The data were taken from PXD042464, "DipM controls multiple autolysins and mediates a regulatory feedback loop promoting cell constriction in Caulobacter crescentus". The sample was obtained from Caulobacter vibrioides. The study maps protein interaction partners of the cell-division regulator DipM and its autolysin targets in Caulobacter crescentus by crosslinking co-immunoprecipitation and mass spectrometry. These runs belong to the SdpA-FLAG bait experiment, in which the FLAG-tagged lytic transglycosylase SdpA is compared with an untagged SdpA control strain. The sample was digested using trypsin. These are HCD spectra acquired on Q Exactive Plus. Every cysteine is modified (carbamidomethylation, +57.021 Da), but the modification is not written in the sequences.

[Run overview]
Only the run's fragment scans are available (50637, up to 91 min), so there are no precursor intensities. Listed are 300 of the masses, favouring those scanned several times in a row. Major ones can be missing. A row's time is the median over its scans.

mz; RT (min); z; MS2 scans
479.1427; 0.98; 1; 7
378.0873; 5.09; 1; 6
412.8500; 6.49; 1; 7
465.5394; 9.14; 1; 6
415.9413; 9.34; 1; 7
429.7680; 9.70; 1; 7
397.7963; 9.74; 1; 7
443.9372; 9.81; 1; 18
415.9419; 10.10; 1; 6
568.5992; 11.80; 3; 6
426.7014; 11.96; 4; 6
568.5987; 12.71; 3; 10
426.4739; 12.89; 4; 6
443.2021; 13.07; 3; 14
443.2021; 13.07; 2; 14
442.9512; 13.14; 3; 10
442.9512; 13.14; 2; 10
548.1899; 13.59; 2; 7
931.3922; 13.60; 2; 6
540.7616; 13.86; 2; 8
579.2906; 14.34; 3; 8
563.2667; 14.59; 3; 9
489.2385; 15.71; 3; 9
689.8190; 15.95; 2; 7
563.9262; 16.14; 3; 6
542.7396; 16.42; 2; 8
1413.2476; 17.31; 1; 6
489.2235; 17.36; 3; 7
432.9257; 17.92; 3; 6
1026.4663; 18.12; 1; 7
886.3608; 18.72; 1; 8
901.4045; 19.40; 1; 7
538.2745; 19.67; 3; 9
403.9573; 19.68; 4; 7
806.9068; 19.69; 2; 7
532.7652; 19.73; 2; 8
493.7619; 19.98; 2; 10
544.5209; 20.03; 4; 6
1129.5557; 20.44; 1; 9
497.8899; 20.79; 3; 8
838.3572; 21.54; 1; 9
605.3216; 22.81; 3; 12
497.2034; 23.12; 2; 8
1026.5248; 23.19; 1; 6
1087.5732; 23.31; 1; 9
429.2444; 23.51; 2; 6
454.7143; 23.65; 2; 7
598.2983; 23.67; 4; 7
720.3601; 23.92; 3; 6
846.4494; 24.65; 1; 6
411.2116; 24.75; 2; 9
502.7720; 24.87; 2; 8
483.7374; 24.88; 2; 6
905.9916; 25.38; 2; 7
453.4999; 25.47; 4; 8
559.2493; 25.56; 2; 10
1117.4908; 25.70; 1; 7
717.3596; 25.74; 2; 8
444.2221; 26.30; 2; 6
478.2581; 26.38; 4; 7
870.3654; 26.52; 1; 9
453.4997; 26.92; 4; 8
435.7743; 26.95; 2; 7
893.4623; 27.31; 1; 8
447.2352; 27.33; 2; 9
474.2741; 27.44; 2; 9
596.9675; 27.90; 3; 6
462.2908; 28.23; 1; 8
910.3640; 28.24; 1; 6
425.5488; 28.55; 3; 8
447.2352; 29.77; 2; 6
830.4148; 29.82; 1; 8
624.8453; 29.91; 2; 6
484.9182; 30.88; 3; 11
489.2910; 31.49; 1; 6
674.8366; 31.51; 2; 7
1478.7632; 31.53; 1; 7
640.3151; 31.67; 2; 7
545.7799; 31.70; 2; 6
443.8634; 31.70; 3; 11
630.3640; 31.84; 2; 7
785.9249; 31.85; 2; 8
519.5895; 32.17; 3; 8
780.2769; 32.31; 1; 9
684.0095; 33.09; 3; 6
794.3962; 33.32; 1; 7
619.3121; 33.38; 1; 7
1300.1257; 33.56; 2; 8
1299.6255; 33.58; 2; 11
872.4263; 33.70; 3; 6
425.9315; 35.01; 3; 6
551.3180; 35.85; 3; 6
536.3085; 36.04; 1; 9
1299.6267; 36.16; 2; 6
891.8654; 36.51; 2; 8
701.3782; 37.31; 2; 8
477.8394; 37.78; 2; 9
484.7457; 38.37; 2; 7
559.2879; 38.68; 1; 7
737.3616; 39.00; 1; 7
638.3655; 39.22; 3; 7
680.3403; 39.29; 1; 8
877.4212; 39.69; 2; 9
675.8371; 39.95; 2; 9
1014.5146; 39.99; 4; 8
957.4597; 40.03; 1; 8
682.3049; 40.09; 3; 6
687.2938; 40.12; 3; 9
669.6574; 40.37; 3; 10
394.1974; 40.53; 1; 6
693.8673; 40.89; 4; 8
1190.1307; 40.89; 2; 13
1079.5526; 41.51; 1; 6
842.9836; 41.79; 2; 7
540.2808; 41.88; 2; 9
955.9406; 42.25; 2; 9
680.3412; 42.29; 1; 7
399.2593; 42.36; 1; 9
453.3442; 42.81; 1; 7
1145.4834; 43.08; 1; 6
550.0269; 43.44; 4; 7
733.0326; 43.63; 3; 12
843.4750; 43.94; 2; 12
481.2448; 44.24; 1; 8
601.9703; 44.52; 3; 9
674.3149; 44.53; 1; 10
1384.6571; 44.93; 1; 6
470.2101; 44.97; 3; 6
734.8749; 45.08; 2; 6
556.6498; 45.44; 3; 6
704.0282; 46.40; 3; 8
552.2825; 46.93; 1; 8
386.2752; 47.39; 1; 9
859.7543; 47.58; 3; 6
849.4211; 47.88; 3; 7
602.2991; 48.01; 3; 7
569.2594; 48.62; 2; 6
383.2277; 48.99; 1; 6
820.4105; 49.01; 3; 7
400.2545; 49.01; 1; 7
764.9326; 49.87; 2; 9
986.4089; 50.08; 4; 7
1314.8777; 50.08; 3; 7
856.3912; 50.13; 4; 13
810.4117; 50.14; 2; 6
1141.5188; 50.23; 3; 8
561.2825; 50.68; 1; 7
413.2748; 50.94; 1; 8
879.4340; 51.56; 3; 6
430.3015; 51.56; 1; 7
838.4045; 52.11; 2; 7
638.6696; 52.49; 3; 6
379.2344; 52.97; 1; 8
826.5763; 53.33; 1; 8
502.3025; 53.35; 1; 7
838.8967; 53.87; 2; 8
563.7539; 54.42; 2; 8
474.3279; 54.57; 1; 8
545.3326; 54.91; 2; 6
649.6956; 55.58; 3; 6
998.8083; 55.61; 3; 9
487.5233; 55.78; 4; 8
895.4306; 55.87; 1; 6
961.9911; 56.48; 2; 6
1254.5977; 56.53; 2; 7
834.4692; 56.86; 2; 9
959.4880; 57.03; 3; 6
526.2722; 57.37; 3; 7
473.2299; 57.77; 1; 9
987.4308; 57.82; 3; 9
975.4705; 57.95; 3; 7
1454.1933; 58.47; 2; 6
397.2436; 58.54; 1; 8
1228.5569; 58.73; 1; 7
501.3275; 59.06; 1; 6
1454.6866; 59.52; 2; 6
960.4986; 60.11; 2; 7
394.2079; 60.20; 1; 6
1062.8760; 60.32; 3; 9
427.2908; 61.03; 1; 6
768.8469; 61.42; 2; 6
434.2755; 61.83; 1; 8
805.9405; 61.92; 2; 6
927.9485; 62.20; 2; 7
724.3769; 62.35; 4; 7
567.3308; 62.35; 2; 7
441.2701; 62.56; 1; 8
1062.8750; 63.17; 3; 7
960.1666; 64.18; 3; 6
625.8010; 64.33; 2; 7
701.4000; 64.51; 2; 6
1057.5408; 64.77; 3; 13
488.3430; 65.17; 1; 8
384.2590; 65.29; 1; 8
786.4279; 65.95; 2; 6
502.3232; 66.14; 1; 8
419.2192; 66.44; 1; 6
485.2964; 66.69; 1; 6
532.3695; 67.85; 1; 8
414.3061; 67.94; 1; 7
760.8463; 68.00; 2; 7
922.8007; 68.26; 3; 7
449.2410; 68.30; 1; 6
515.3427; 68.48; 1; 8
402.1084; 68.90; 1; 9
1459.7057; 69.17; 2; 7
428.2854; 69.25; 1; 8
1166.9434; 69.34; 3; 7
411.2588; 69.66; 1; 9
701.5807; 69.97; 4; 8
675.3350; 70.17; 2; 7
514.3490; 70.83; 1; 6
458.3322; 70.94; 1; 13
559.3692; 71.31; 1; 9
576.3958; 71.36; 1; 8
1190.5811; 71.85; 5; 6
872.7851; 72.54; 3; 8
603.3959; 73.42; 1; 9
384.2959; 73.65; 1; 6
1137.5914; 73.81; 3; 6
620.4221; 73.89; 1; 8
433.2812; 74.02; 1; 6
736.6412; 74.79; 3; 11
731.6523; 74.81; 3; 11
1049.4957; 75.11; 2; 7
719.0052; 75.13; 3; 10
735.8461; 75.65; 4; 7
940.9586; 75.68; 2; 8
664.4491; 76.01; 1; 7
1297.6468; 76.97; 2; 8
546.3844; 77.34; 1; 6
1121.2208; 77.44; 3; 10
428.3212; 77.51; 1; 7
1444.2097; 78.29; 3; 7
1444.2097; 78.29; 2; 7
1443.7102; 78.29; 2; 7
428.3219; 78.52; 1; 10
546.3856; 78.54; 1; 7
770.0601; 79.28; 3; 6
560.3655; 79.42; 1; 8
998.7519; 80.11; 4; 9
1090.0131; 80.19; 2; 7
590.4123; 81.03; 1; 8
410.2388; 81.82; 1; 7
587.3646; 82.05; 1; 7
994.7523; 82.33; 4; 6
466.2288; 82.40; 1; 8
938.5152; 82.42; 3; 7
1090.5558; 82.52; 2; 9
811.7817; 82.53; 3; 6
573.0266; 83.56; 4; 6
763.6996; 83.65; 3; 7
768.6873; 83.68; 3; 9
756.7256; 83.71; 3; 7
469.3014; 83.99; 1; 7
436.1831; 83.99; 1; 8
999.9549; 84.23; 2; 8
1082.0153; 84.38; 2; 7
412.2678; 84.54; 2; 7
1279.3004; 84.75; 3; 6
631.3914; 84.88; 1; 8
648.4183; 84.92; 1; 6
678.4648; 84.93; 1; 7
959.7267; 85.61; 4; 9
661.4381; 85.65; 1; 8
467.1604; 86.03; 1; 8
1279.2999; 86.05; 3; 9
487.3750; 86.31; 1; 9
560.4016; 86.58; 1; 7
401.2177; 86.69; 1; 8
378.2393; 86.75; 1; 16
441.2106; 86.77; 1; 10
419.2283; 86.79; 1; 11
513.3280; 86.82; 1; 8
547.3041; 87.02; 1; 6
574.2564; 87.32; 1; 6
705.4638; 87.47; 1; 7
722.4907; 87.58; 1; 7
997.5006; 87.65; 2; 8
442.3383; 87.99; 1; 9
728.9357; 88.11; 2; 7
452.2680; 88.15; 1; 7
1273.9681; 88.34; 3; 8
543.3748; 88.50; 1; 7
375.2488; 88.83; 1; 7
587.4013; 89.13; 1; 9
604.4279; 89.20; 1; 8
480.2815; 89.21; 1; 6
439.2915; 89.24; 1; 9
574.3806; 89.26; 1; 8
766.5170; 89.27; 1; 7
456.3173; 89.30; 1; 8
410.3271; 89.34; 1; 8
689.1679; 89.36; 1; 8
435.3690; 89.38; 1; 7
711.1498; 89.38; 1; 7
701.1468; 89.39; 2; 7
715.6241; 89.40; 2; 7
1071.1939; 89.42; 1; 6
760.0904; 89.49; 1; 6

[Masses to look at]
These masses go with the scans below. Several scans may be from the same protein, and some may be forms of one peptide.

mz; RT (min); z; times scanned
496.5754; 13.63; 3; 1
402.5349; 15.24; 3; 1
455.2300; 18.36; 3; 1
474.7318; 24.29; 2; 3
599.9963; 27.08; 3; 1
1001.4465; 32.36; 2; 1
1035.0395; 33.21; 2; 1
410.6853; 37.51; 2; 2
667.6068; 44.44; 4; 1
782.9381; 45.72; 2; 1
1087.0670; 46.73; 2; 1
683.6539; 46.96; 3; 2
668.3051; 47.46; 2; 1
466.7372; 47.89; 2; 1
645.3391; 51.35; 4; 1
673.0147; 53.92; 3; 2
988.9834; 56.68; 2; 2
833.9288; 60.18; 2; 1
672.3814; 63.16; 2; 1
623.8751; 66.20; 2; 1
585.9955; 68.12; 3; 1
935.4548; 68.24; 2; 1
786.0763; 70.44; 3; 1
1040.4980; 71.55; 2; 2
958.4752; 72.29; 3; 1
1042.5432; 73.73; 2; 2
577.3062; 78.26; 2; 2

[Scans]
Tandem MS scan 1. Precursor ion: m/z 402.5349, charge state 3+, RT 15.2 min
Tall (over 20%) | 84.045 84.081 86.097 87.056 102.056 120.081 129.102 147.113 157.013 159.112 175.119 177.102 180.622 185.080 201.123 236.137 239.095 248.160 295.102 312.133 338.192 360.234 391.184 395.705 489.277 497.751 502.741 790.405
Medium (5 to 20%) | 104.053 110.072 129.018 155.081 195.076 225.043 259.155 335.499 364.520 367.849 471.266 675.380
Peptide call: NPGFDSVEGKR - 99%
Interpreted peaks: y4+ 489.277; imm K-NH3 84.081; y3+ 360.234; imm E 102.056; y1+ 175.119; y3++ 180.622; imm F 120.081; y6++ 338.192; y4-H2O++ 236.137; y9++ 497.751; a1+ 87.056; y7++ 395.705; imm E-H2O 84.045; y7+ 790.405; y6+ 675.380; y4-H2O+ 471.266; b2-NH3+ 195.076; y10+++ 364.520

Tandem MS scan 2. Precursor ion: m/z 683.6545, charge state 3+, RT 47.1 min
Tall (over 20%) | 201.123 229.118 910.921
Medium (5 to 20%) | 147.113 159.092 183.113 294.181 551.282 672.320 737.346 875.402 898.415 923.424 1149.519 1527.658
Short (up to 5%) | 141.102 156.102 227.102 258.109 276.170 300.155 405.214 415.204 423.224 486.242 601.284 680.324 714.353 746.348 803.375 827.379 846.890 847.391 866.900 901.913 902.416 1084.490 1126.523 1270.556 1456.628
Peptide call: DLAGSNRWPEWGEGAEFK - 99%
Interpreted peaks: a2+ 201.123; b2+ 229.118; y16++ 910.921; y2+ 294.181; y15++ 875.402; imm W 159.092; y7+ 737.346; y8+ 923.424; y5+ 551.282; y10+ 1149.519; y1+ 147.113; y14++ iso1 847.391; b3+ 300.155; y3-H2O+ 405.214; b7+ 714.353; b10+ 1126.523; y16-H2O++ iso1 902.416; internal-PE 227.102; y14++ 846.890; internal-GSNR 415.204; y3+ 423.224; y16-H2O++ 901.913; y13++ 803.375; y2-H2O+ 276.170; y6+ 680.324; y12++ 746.348; internal-EGA 258.109

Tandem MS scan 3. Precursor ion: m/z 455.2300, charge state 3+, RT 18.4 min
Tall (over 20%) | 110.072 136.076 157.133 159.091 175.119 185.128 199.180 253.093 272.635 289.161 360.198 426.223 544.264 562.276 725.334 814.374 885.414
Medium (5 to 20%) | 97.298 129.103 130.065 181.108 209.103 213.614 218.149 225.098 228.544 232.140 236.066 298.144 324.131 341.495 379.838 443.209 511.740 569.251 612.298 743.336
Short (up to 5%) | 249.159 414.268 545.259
Peptide call: IIDHAAMWHGGR - 99%
Interpreted peaks: imm H 110.072; internal-DH 253.093; a2+ 199.180; y3+ 289.161; y4+ 426.223; y8+ 885.414; imm W 159.091; y7+ 814.374; y1+ 175.119; y9++ 511.740; y5+ 612.298; y6+ 743.336; y4++ 213.614; internal-DHA 324.131; y10++ 569.251; internal-DH-CO 225.098; y9+++ 341.495; y8++ 443.209; y2+ 232.140; y10+++ 379.838; internal-HA 209.103; internal-HA-CO 181.108; y5-NH3++ 298.144

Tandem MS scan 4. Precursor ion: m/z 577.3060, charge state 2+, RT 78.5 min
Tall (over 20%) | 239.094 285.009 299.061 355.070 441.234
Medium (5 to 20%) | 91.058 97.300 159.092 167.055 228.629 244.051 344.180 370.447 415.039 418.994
Peptide call: GAVWLWPPEV - 60%; else none of these - 40%
Interpreted peaks: y4+ 441.234; y3+ 344.180; imm W 159.092

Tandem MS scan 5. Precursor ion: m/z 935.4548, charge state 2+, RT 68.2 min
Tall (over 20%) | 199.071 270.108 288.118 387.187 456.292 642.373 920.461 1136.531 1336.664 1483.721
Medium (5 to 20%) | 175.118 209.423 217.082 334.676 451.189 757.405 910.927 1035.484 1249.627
Peptide call: DTAVFSITDYDWPAIR - 99%
Interpreted peaks: y5+ 642.373; b3-H2O+ 270.108; b3+ 288.118; y9+ 1136.531; y4+ 456.292; y11+ 1336.664; y12+ 1483.721; b2-H2O+ 199.071; b4+ 387.187; y7+ 920.461; y8+ 1035.484; y1+ 175.118; y10+ 1249.627; b2+ 217.082; y6+ 757.405

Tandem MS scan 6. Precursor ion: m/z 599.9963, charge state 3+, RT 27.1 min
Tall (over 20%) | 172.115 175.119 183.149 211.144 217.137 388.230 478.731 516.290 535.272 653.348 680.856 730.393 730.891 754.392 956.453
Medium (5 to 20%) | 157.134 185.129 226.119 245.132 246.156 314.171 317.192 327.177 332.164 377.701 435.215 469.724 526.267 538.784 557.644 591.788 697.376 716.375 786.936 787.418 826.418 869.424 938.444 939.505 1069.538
Peptide call: GAPLVAVNHLEGHAVSAR - 99%
Interpreted peaks: y13++ 680.856; y14++ iso1 730.891; y14++ 730.393; y1+ 175.119; y8+ 826.418; y9+ 939.505; b3+ 226.119; y7+ 697.376; y15++ 786.936; y10++ 538.784; y2+ 246.156

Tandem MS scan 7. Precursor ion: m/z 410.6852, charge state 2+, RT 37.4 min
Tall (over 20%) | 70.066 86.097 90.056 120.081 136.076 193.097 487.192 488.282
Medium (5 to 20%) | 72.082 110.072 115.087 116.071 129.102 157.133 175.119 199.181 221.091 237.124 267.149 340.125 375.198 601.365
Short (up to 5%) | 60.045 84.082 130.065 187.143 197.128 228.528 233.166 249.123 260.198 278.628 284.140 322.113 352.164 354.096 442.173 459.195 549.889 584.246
Peptide call: SDHFPFA - 90%
Interpreted peaks: imm F 120.081; imm P 70.066; y1+ 90.056; b4+ 487.192; b3+ 340.125; imm H 110.072; y2+ 237.124; b3-H2O+ 322.113; b5+ 584.246; a4+ 459.195; a1+ 60.045

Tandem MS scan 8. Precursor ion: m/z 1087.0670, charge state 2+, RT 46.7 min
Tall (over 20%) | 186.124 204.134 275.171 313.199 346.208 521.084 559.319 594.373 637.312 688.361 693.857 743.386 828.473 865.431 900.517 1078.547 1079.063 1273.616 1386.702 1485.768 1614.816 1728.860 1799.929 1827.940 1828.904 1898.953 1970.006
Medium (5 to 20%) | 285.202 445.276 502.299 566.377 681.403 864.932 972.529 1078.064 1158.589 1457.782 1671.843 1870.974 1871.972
Peptide call: RGVPAISFGSGEDLVEGGVAAGK - 99%
Interpreted peaks: y4+ 346.208; y3+ 275.171; y2+ 204.134; b13+ 1273.616; y7+ 559.319; b15+ 1485.768; b16+ 1614.816; b3+ 313.199; b6+ 594.373; y8+ 688.361; b14+ 1386.702; b13++ 637.312; b14++ 693.857; b19+ 1827.940; b20+ 1898.953; p-NH3++ 1078.547; b21+ 1970.006; b15++ 743.386; b8+ 828.473; a19+ 1799.929; y10+ 900.517; b18++ iso1 865.431; b18+ 1728.860; y2-H2O+ 186.124; a15+ 1457.782; p-H2O++ 1078.064; y5+ 445.276; b7+ 681.403; b18++ 864.932; b12+ 1158.589; y6+ 502.299; a20+ iso1 1871.972; b17+ 1671.843; b10+ 972.529; a3+ 285.202; a6+ 566.377; a20+ 1870.974

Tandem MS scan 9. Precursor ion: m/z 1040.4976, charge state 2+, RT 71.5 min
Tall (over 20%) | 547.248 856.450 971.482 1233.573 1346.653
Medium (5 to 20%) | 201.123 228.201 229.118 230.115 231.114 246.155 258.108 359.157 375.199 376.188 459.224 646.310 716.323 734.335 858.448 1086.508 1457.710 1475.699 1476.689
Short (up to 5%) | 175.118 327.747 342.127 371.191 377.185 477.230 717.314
Peptide call: DLFTQEIFDDPLVGDEAR - 99%
Interpreted peaks: y8+ 856.450; y11+ 1233.573; y5+ 547.248; y9+ 971.482; y12+ 1346.653; b2+ 229.118; y13+ 1475.699; b6+ 734.335; y10+ 1086.508; a2+ 201.123; y2+ 246.155; internal-TQE 359.157; y3+ 375.199; b3+ 376.188; b6-H2O+ 716.323; internal-TQ 230.115; b4-H2O+ 459.224; y13-H2O+ 1457.710; y6+ 646.310; internal-QE 258.108; internal-QEI 371.191; b6-NH3+ 717.314; b4+ 477.230; y1+ 175.118

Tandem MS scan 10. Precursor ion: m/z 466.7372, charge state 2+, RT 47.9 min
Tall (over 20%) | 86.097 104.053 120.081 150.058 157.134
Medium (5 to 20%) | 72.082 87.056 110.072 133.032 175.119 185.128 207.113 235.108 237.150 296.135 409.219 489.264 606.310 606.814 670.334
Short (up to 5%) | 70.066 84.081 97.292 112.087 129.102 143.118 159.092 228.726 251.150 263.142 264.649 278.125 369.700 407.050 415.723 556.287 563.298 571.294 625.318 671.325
Peptide call: ASHLFNLM - 98%
Interpreted peaks: imm L/I 86.097; y1+ 150.058; imm M 104.053; imm F 120.081; b3+ 296.135; b6+ 670.334; b4+ 409.219; imm H 110.072; imm N 87.056; b3-H2O+ 278.125; b5+ 556.287; y2+ 263.142; internal-HL 251.150

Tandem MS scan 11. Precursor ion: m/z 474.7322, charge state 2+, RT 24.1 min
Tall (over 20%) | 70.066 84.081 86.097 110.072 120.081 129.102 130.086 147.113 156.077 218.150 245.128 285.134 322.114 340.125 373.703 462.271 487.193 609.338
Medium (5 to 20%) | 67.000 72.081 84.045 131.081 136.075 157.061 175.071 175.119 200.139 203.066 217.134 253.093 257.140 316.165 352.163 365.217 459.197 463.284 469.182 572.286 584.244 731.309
Relative to scan 7, the neutral mass is about 128.09 Da heavier. Recurring here: that scan's b3+, b4+ and b5+. Shifted by that mass: scan 7's y1+ to 218.150 (y2+ here), y2+ to 365.217 (y3+ here).
Peptide call: SDHFPFAK - 99%
Interpreted peaks: imm H 110.072; y1-H2O+ 129.102; y1+ 147.113; imm K-NH3 84.081; y1-NH3+ 130.086; b3+ 340.125; y4+ 462.271; y2+ 218.150; y6++ 373.703; b4+ 487.193; imm F 120.081; b3-H2O+ 322.114; internal-HF 285.134; imm P 70.066; y5+ 609.338; internal-FP 245.128; a4+ 459.197; internal-HF-CO 257.140; internal-PFA 316.165; internal-FP-CO 217.134; internal-DH 253.093; b5+ 584.244; y3+ 365.217; a2+ 175.071; y2-H2O+ 200.139; b4-H2O+ 469.182; b6+ 731.309; b2+ 203.066

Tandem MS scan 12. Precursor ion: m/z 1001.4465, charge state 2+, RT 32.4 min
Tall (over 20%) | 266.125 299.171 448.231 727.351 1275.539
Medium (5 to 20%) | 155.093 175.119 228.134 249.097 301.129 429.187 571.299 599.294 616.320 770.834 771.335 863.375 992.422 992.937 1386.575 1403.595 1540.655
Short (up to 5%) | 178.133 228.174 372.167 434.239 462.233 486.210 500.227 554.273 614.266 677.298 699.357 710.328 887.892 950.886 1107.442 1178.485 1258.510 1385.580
Peptide call: INAYHQPADEWNDSWR - 99%
Interpreted peaks: y10+ 1275.539; b6+ 727.351; b3+ 299.171; y3+ 448.231; internal-HQ 266.125; b5+ 599.294; y7+ 992.422; y11-NH3+ 1386.575; a5+ 571.299; y11+ 1403.595; y12+ 1540.655; b2+ 228.134; internal-YH 301.129; y12++ iso1 771.335; p-NH3++ 992.937; y1+ 175.119; y6+ 863.375; y12++ 770.834; internal-YHQ 429.187; a4+ 434.239; y11-H2O+ 1385.580; a6+ 699.357; y8+ 1107.442; y10-NH3+ 1258.510; b4+ 462.233; internal-NAYH 486.210; internal-AYHQ 500.227; y9+ 1178.485; internal-AYH 372.167; y5+ 677.298; b6-NH3+ 710.328

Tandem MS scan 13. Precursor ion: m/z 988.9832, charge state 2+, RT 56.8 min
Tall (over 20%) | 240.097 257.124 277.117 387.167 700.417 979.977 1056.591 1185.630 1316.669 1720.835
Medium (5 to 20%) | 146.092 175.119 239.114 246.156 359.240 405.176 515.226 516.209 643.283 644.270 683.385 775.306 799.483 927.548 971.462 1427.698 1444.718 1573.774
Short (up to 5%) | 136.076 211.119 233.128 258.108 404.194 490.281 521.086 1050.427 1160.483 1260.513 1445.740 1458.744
Peptide call: QQFEQMEEQVPLMLAR - 99%
Interpreted peaks: y6+ 700.417; y10+ 1185.630; p-H2O++ 979.977; y11+ 1316.669; y9+ 1056.591; b3-NH3+ 387.167; b2-NH3+ 240.097; y14+ 1720.835; internal-FE 277.117; b2+ 257.124; b2-H2O+ 239.114; y8+ 927.548; b4-NH3+ 516.209; y12+ 1444.718; b5-NH3+ 644.270; y1+ 175.119; y13+ 1573.774; internal-QFE 405.176; y7+ 799.483; b4-H2O+ 515.226; y3+ 359.240; b6-NH3+ 775.306; y2+ 246.156; y12-NH3+ 1427.698; b5-H2O+ 643.283; y6-NH3+ 683.385; b10-NH3+ 1260.513; y4+ 490.281; b3+ 404.194; internal-EQ 258.108; b8+ 1050.427

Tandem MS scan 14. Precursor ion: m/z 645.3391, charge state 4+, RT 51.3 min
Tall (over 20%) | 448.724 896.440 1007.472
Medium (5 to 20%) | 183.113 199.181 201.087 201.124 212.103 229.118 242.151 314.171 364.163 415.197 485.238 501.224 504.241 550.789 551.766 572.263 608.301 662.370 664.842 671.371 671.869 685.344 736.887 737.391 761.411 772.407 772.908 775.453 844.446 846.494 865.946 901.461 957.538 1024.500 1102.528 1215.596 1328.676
Peptide call: IDQQIRPCFGLLLQPNLAHGCK - 90%
Interpreted peaks: y8+ 896.440; y8++ 448.724; y9-NH3+ 1007.472; b10++ 608.301; y9-NH3++ 504.241; b10+ 1215.596; y4+ 501.224; b6-NH3+ 737.391; a2+ 201.124; b2+ 229.118; y5+ 572.263; b11++ 664.842; b11+ 1328.676; y3+ 364.163; internal-PN 212.103; b4+ 485.238; y6+ 685.344; internal-QI 242.151; y9+ 1024.500

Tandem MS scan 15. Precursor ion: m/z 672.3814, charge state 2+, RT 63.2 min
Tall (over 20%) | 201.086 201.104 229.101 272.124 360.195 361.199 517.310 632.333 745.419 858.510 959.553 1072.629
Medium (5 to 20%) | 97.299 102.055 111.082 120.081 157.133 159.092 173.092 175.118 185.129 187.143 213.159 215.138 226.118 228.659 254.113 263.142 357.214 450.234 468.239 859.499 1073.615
Peptide call: EAALTLIDAALSR - 99%
Interpreted peaks: y9+ 959.553; y7+ 745.419; y8+ 858.510; b3+ 272.124; y6+ 632.333; y5+ 517.310; b2+ 201.086; y10+ 1072.629; internal-LT 215.138; a2+ 173.092; b3-H2O+ 254.113; internal-LT-CO 187.143; internal-AL-CO 157.133; internal-AALT 357.214; b5-H2O+ 468.239; y1+ 175.118; internal-AL 185.129; a1+ 102.055

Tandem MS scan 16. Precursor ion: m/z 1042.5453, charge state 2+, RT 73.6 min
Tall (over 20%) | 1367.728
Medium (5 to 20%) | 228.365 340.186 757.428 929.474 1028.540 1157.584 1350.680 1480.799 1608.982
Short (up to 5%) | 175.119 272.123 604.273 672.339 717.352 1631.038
Peptide call: GVDFNALPIEVGDILQNNR - 90%
Interpreted peaks: y12+ 1367.728; y13+ 1480.799; y9+ 1028.540; y10+ 1157.584; y6+ 757.428; y8+ 929.474; internal-PIE 340.186; y12-NH3+ 1350.680; b6+ 604.273; b3+ 272.123; b7+ 717.352; y1+ 175.119

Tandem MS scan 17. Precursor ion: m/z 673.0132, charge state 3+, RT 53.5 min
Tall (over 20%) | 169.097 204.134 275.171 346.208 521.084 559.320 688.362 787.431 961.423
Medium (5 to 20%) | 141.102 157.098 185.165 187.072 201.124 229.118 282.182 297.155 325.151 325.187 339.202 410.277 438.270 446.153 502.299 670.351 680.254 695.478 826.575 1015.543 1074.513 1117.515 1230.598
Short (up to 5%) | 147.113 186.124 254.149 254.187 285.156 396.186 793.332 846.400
Relative to scan 8, this peptide measures about 156.10 Da lighter. Shared peaks include that scan's y2+, y3+, y4+, y6+, y7+ and y8+. Moved by the same mass: scan 8's b3+ to 157.098 (b2+ here), b6+ to 438.270 (b5+ here), b13+ to 1117.515 (b12+ here), b14+ to 1230.598 (b13+ here).
Peptide call: GVPAISFGSGEDLVEGGVAAGK - 99%
Interpreted peaks: y8+ 688.362; y7+ 559.320; y9+ 787.431; y3+ 275.171; y4+ 346.208; internal-PA 169.097; y2+ 204.134; internal-PAI 282.182; y8-H2O+ 670.351; internal-DL 229.118; internal-IS 201.124; internal-PA-CO 141.102; b4+ 325.187; b12+ 1117.515; b5+ 438.270; y6+ 502.299; b2+ 157.098; y11+ 1015.543; a5+ 410.277; b13+ 1230.598; internal-GE 187.072; b3+ 254.149; y1+ 147.113; internal-GGVA 285.156; y2-H2O+ 186.124

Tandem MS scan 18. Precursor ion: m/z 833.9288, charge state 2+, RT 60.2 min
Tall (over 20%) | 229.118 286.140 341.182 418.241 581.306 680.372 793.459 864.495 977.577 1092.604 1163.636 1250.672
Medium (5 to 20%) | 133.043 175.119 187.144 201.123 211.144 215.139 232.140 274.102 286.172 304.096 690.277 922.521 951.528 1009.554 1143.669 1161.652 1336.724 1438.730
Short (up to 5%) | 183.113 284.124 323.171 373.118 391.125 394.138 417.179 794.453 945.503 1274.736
Peptide call: LDGMSADIALVYSVGR - 99%
Interpreted peaks: y8+ 864.495; y12+ 1250.672; b3+ 286.140; y10+ 1092.604; y6+ 680.372; y11+ 1163.636; y5+ 581.306; y7+ 793.459; y9+ 977.577; b2+ 229.118; y4+ 418.241; a2+ 201.123; b7+ 690.277; y14+ 1438.730; y1+ 175.119; y2+ 232.140; internal-DGM 304.096; internal-SAD 274.102; b4+ 417.179

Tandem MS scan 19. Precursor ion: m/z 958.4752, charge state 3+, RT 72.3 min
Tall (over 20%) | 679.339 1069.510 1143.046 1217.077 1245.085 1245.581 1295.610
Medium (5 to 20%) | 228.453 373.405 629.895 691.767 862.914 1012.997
Peptide call: ALVTGFFNGELTCRPWFEAPELYR - 60%; else none of these - 40%
Interpreted peaks: y20++ iso1 1245.581; y21++ 1295.610; y17++ 1069.510; y20++ 1245.085; y18++ 1143.046; y13++ 862.914

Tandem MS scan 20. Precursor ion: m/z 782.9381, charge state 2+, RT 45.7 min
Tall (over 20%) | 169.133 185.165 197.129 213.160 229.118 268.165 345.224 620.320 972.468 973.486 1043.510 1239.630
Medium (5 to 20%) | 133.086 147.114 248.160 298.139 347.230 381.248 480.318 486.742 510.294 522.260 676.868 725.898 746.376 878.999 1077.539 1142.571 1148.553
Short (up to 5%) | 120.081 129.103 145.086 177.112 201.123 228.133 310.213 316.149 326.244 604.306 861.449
Peptide call: VLLPVAPEAASGDVRA - 99%
Interpreted peaks: y10+ 972.468; b2+ 213.160; y13+ 1239.630; internal-PVA 268.165; internal-PV 197.129; internal-PV-CO 169.133; y11+ 1043.510; y3+ 345.224; a2+ 185.165; y13++ 620.320; y10++ 486.742; y11++ 522.260; internal-APE 298.139; y8+ 746.376; y12+ 1142.571; internal-LPVA 381.248; y14++ 676.868; b3+ 326.244; y6+ 604.306; internal-LPV 310.213

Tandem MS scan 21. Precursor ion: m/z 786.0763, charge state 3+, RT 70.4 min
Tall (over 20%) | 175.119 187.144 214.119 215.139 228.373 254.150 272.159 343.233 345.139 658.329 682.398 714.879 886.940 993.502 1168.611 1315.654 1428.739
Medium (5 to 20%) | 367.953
Peptide call: LTGVNVSDAAIFDELEHAVVTR - 90%
Interpreted peaks: y11+ 1315.654; internal-SDAA 345.139; y16++ 886.940; b3-H2O+ 254.150; b2+ 215.139; y10+ 1168.611; a2+ 187.144; y11++ 658.329; b3+ 272.159; y12+ 1428.739; y12++ 714.879; y6+ 682.398; y18++ 993.502; y1+ 175.119; internal-VN 214.119

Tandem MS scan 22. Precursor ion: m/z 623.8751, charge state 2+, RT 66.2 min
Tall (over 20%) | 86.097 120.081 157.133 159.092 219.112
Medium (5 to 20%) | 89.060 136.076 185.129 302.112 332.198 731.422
Peptide call: LAFALADLTAIK - 90%
Interpreted peaks: imm L/I 86.097; imm F 120.081; a2+ 157.133; internal-AF 219.112; y7+ 731.422; b2+ 185.129; b3+ 332.198

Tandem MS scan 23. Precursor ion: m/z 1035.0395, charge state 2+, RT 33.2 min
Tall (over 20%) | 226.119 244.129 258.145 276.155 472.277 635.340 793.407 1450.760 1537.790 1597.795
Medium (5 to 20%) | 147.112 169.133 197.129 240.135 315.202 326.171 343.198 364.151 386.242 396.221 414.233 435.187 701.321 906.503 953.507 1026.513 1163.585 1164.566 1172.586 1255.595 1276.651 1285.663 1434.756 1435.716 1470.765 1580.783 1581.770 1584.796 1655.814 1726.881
Peptide call: GSVVAANGQLHEISAYPVEK - 99%
Interpreted peaks: y4+ 472.277; b3-H2O+ 226.119; y2+ 276.155; b3+ 244.129; y2-H2O+ 258.145; b16+ 1597.795; y7+ 793.407; y5+ 635.340; internal-PVE 326.171; b13+ 1276.651; y10+ 1172.586; p-NH3++ 1026.513; b4+ 343.198; b12+ 1163.585; y15+ 1655.814; internal-PV 197.129; y14+ 1584.796; b5+ 414.233; y16+ 1726.881; y11+ 1285.663; internal-PV-CO 169.133; b5-H2O+ 396.221; b15+ 1434.756; y13+ 1470.765; a5+ 386.242; a4+ 315.202; y1+ 147.112; b16-NH3+ 1580.783; y8+ 906.503

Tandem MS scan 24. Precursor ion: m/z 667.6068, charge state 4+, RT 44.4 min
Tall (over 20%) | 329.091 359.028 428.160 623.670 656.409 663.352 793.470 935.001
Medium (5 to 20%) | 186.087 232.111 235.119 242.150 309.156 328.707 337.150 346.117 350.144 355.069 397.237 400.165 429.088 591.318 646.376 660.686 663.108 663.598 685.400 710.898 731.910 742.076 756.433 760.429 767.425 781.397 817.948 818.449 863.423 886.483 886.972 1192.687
Peptide call: QGCVILQPHDVEVGAGTLHPATVLR - 90%
Interpreted peaks: y6+ 656.409; b3-NH3+ 329.091; y18+++ 623.670; p-NH3++++ 663.352; y18++ 935.001; b4-NH3+ 428.160; y7+ 793.470; p-H2O++++ 663.108; b7-H2O+ 781.397; internal-PH 235.119; y17+++ 591.318; y16++ iso1 818.449; y16++ 817.948; internal-LQ 242.150; y7++ 397.237; p-NH3++++ iso1 663.598; b2+ 186.087; y12+ 1192.687; y17++ 886.483; b3+ 346.117; y15++ 760.429; y6++ 328.707; y13++ 646.376; internal-PHD 350.144; y14++ 710.898

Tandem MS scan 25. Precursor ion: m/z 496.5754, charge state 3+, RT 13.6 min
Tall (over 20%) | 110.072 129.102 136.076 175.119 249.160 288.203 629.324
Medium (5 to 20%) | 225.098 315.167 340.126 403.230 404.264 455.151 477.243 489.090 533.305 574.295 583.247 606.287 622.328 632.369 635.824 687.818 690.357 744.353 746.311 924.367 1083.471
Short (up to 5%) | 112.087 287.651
Peptide call: LYKDSHDPEDLR - 99%
Interpreted peaks: y2+ 288.203; y5+ 629.324; imm Y 136.076; imm H 110.072; a2+ 249.160; y1+ 175.119; internal-DSHD 455.151; y11++ 687.818; y10++ 606.287; y5++ 315.167; y3+ 403.230; internal-DSH 340.126; y6+ 744.353; internal-SH 225.098; y9+ 1083.471; imm R-NH3 112.087

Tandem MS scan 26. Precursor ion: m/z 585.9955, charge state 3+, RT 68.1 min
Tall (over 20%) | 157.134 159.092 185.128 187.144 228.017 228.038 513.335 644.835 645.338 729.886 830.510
Peptide call: LALGIFDDLDAIARPR - 60%; else none of these - 40%
Interpreted peaks: y11++ iso1 645.338; y11++ 644.835; y13++ 729.886; a2+ 157.134; b2+ 185.128

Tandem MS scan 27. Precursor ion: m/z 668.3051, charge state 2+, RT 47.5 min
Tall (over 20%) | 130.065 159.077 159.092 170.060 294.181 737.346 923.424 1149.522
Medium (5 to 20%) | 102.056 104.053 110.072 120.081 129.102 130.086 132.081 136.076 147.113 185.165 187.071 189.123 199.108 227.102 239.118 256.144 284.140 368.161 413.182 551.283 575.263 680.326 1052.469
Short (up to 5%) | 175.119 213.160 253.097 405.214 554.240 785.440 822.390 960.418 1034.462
Relative to scan 2, the neutral mass is about 713.35 Da lighter. The peaks in common include that scan's y1+, y2+, y5+, y6+, y7+, y8+ and y10+. Moved by the same mass: scan 2's b10+ to 413.182 (b3+ here).
Peptide call: WPEWGEGAEFK - 99%
Interpreted peaks: imm W 159.092; y8+ 923.424; y7+ 737.346; y2+ 294.181; y10+ 1149.522; internal-GE-CO 159.077; internal-PE 227.102; internal-PE-CO 199.108; imm F 120.081; y5+ 551.283; b3+ 413.182; y9+ 1052.469; y1+ 147.113; y10++ 575.263; y1-H2O+ 129.102; internal-GE 187.071; a2+ 256.144; y1-NH3+ 130.086; b2+ 284.140; y6+ 680.326; imm E 102.056; y3-H2O+ 405.214; y9-H2O+ 1034.462

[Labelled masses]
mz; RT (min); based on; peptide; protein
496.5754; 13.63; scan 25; LYKDSHDPEDLR; tsaD
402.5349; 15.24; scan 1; NPGFDSVEGKR; Cobaltochelatase subunit CobS (A0A0H3CCB1)
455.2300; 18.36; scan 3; IIDHAAMWHGGR; 3-methylmercaptopropionyl-CoA ligase (A0A0H3C895)
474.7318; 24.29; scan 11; SDHFPFAK; M28-family zinc peptidase (A0A0H3CE84)
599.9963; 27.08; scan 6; GAPLVAVNHLEGHAVSAR; tsaD
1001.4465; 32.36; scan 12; INAYHQPADEWNDSWR; M28-family zinc peptidase (A0A0H3CE84)
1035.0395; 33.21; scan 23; GSVVAANGQLHEISAYPVEK; Fructokinase (A0A0H3CE85)
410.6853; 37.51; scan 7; SDHFPFA; M28-family zinc peptidase (A0A0H3CE84)
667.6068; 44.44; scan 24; QGCVILQPHDVEVGAGTLHPATVLR; glyQ
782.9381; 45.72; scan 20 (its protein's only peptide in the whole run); VLLPVAPEAASGDVRA; histidine kinase (A0A0H3C7H1) (rests on one peptide)
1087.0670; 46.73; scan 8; RGVPAISFGSGEDLVEGGVAAGK; M28-family zinc peptidase (A0A0H3CE84)
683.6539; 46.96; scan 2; DLAGSNRWPEWGEGAEFK; M28-family zinc peptidase (A0A0H3CE84)
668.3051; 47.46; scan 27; WPEWGEGAEFK; M28-family zinc peptidase (A0A0H3CE84)
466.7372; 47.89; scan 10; ASHLFNLM; glyQ
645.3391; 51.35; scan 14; IDQQIRPCFGLLLQPNLAHGCK; stpB
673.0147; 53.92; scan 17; GVPAISFGSGEDLVEGGVAAGK; M28-family zinc peptidase (A0A0H3CE84)
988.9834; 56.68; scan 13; QQFEQMEEQVPLMLAR; glyQ
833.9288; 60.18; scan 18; LDGMSADIALVYSVGR; M28-family zinc peptidase (A0A0H3CE84)
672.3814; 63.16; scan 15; EAALTLIDAALSR; rsmB
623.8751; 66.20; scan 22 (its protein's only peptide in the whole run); LAFALADLTAIK; MerR-family transcriptional regulator (A0A0H3C832) (rests on one peptide)
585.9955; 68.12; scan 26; LALGIFDDLDAIARPR (uncertain); tsaD, if the peptide is right
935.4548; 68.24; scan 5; DTAVFSITDYDWPAIR; Ribosomal-protein-alanine acetyltransferase (A0A0H3C652)
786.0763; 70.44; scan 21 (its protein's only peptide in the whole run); LTGVNVSDAAIFDELEHAVVTR; SalR-family ligand-binding transcriptional regulator (A0A0H3C973) (rests on one peptide)
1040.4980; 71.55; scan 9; DLFTQEIFDDPLVGDEAR; ferredoxin--NADP(+) reductase (A0A0H3CCT2)
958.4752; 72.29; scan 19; ALVTGFFNGELTCRPWFEAPELYR (uncertain); stpB, if the peptide is right
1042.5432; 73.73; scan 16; GVDFNALPIEVGDILQNNR; DUF2272 domain-containing protein (A0A0H3CA37)
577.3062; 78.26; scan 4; GAVWLWPPEV (uncertain); Glucokinase (A0A0H3CAT2), if the peptide is right

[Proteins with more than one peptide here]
- Scans 2, 7, 8, 11, 12, 17, 18 and 27: 8 peptides of M28-family zinc peptidase (CCNA_03205, A0A0H3CE84). These scans cover residues 452-482 and 490-539 of its 550 residues.
- Scans 6 and 25: 2 peptides of tRNA N6-adenosine threonylcarbamoyltransferase (tsaD, Q9ABZ9). These scans cover residues 115-132 and 267-278 of its 367 residues. Scan 26 may belong here too.
- Scans 10, 13 and 24: 3 peptides of Glycine--tRNA ligase alpha subunit (glyQ, B8H516). These scans cover residues 23-47, 223-238 and 256-263 of its 299 residues.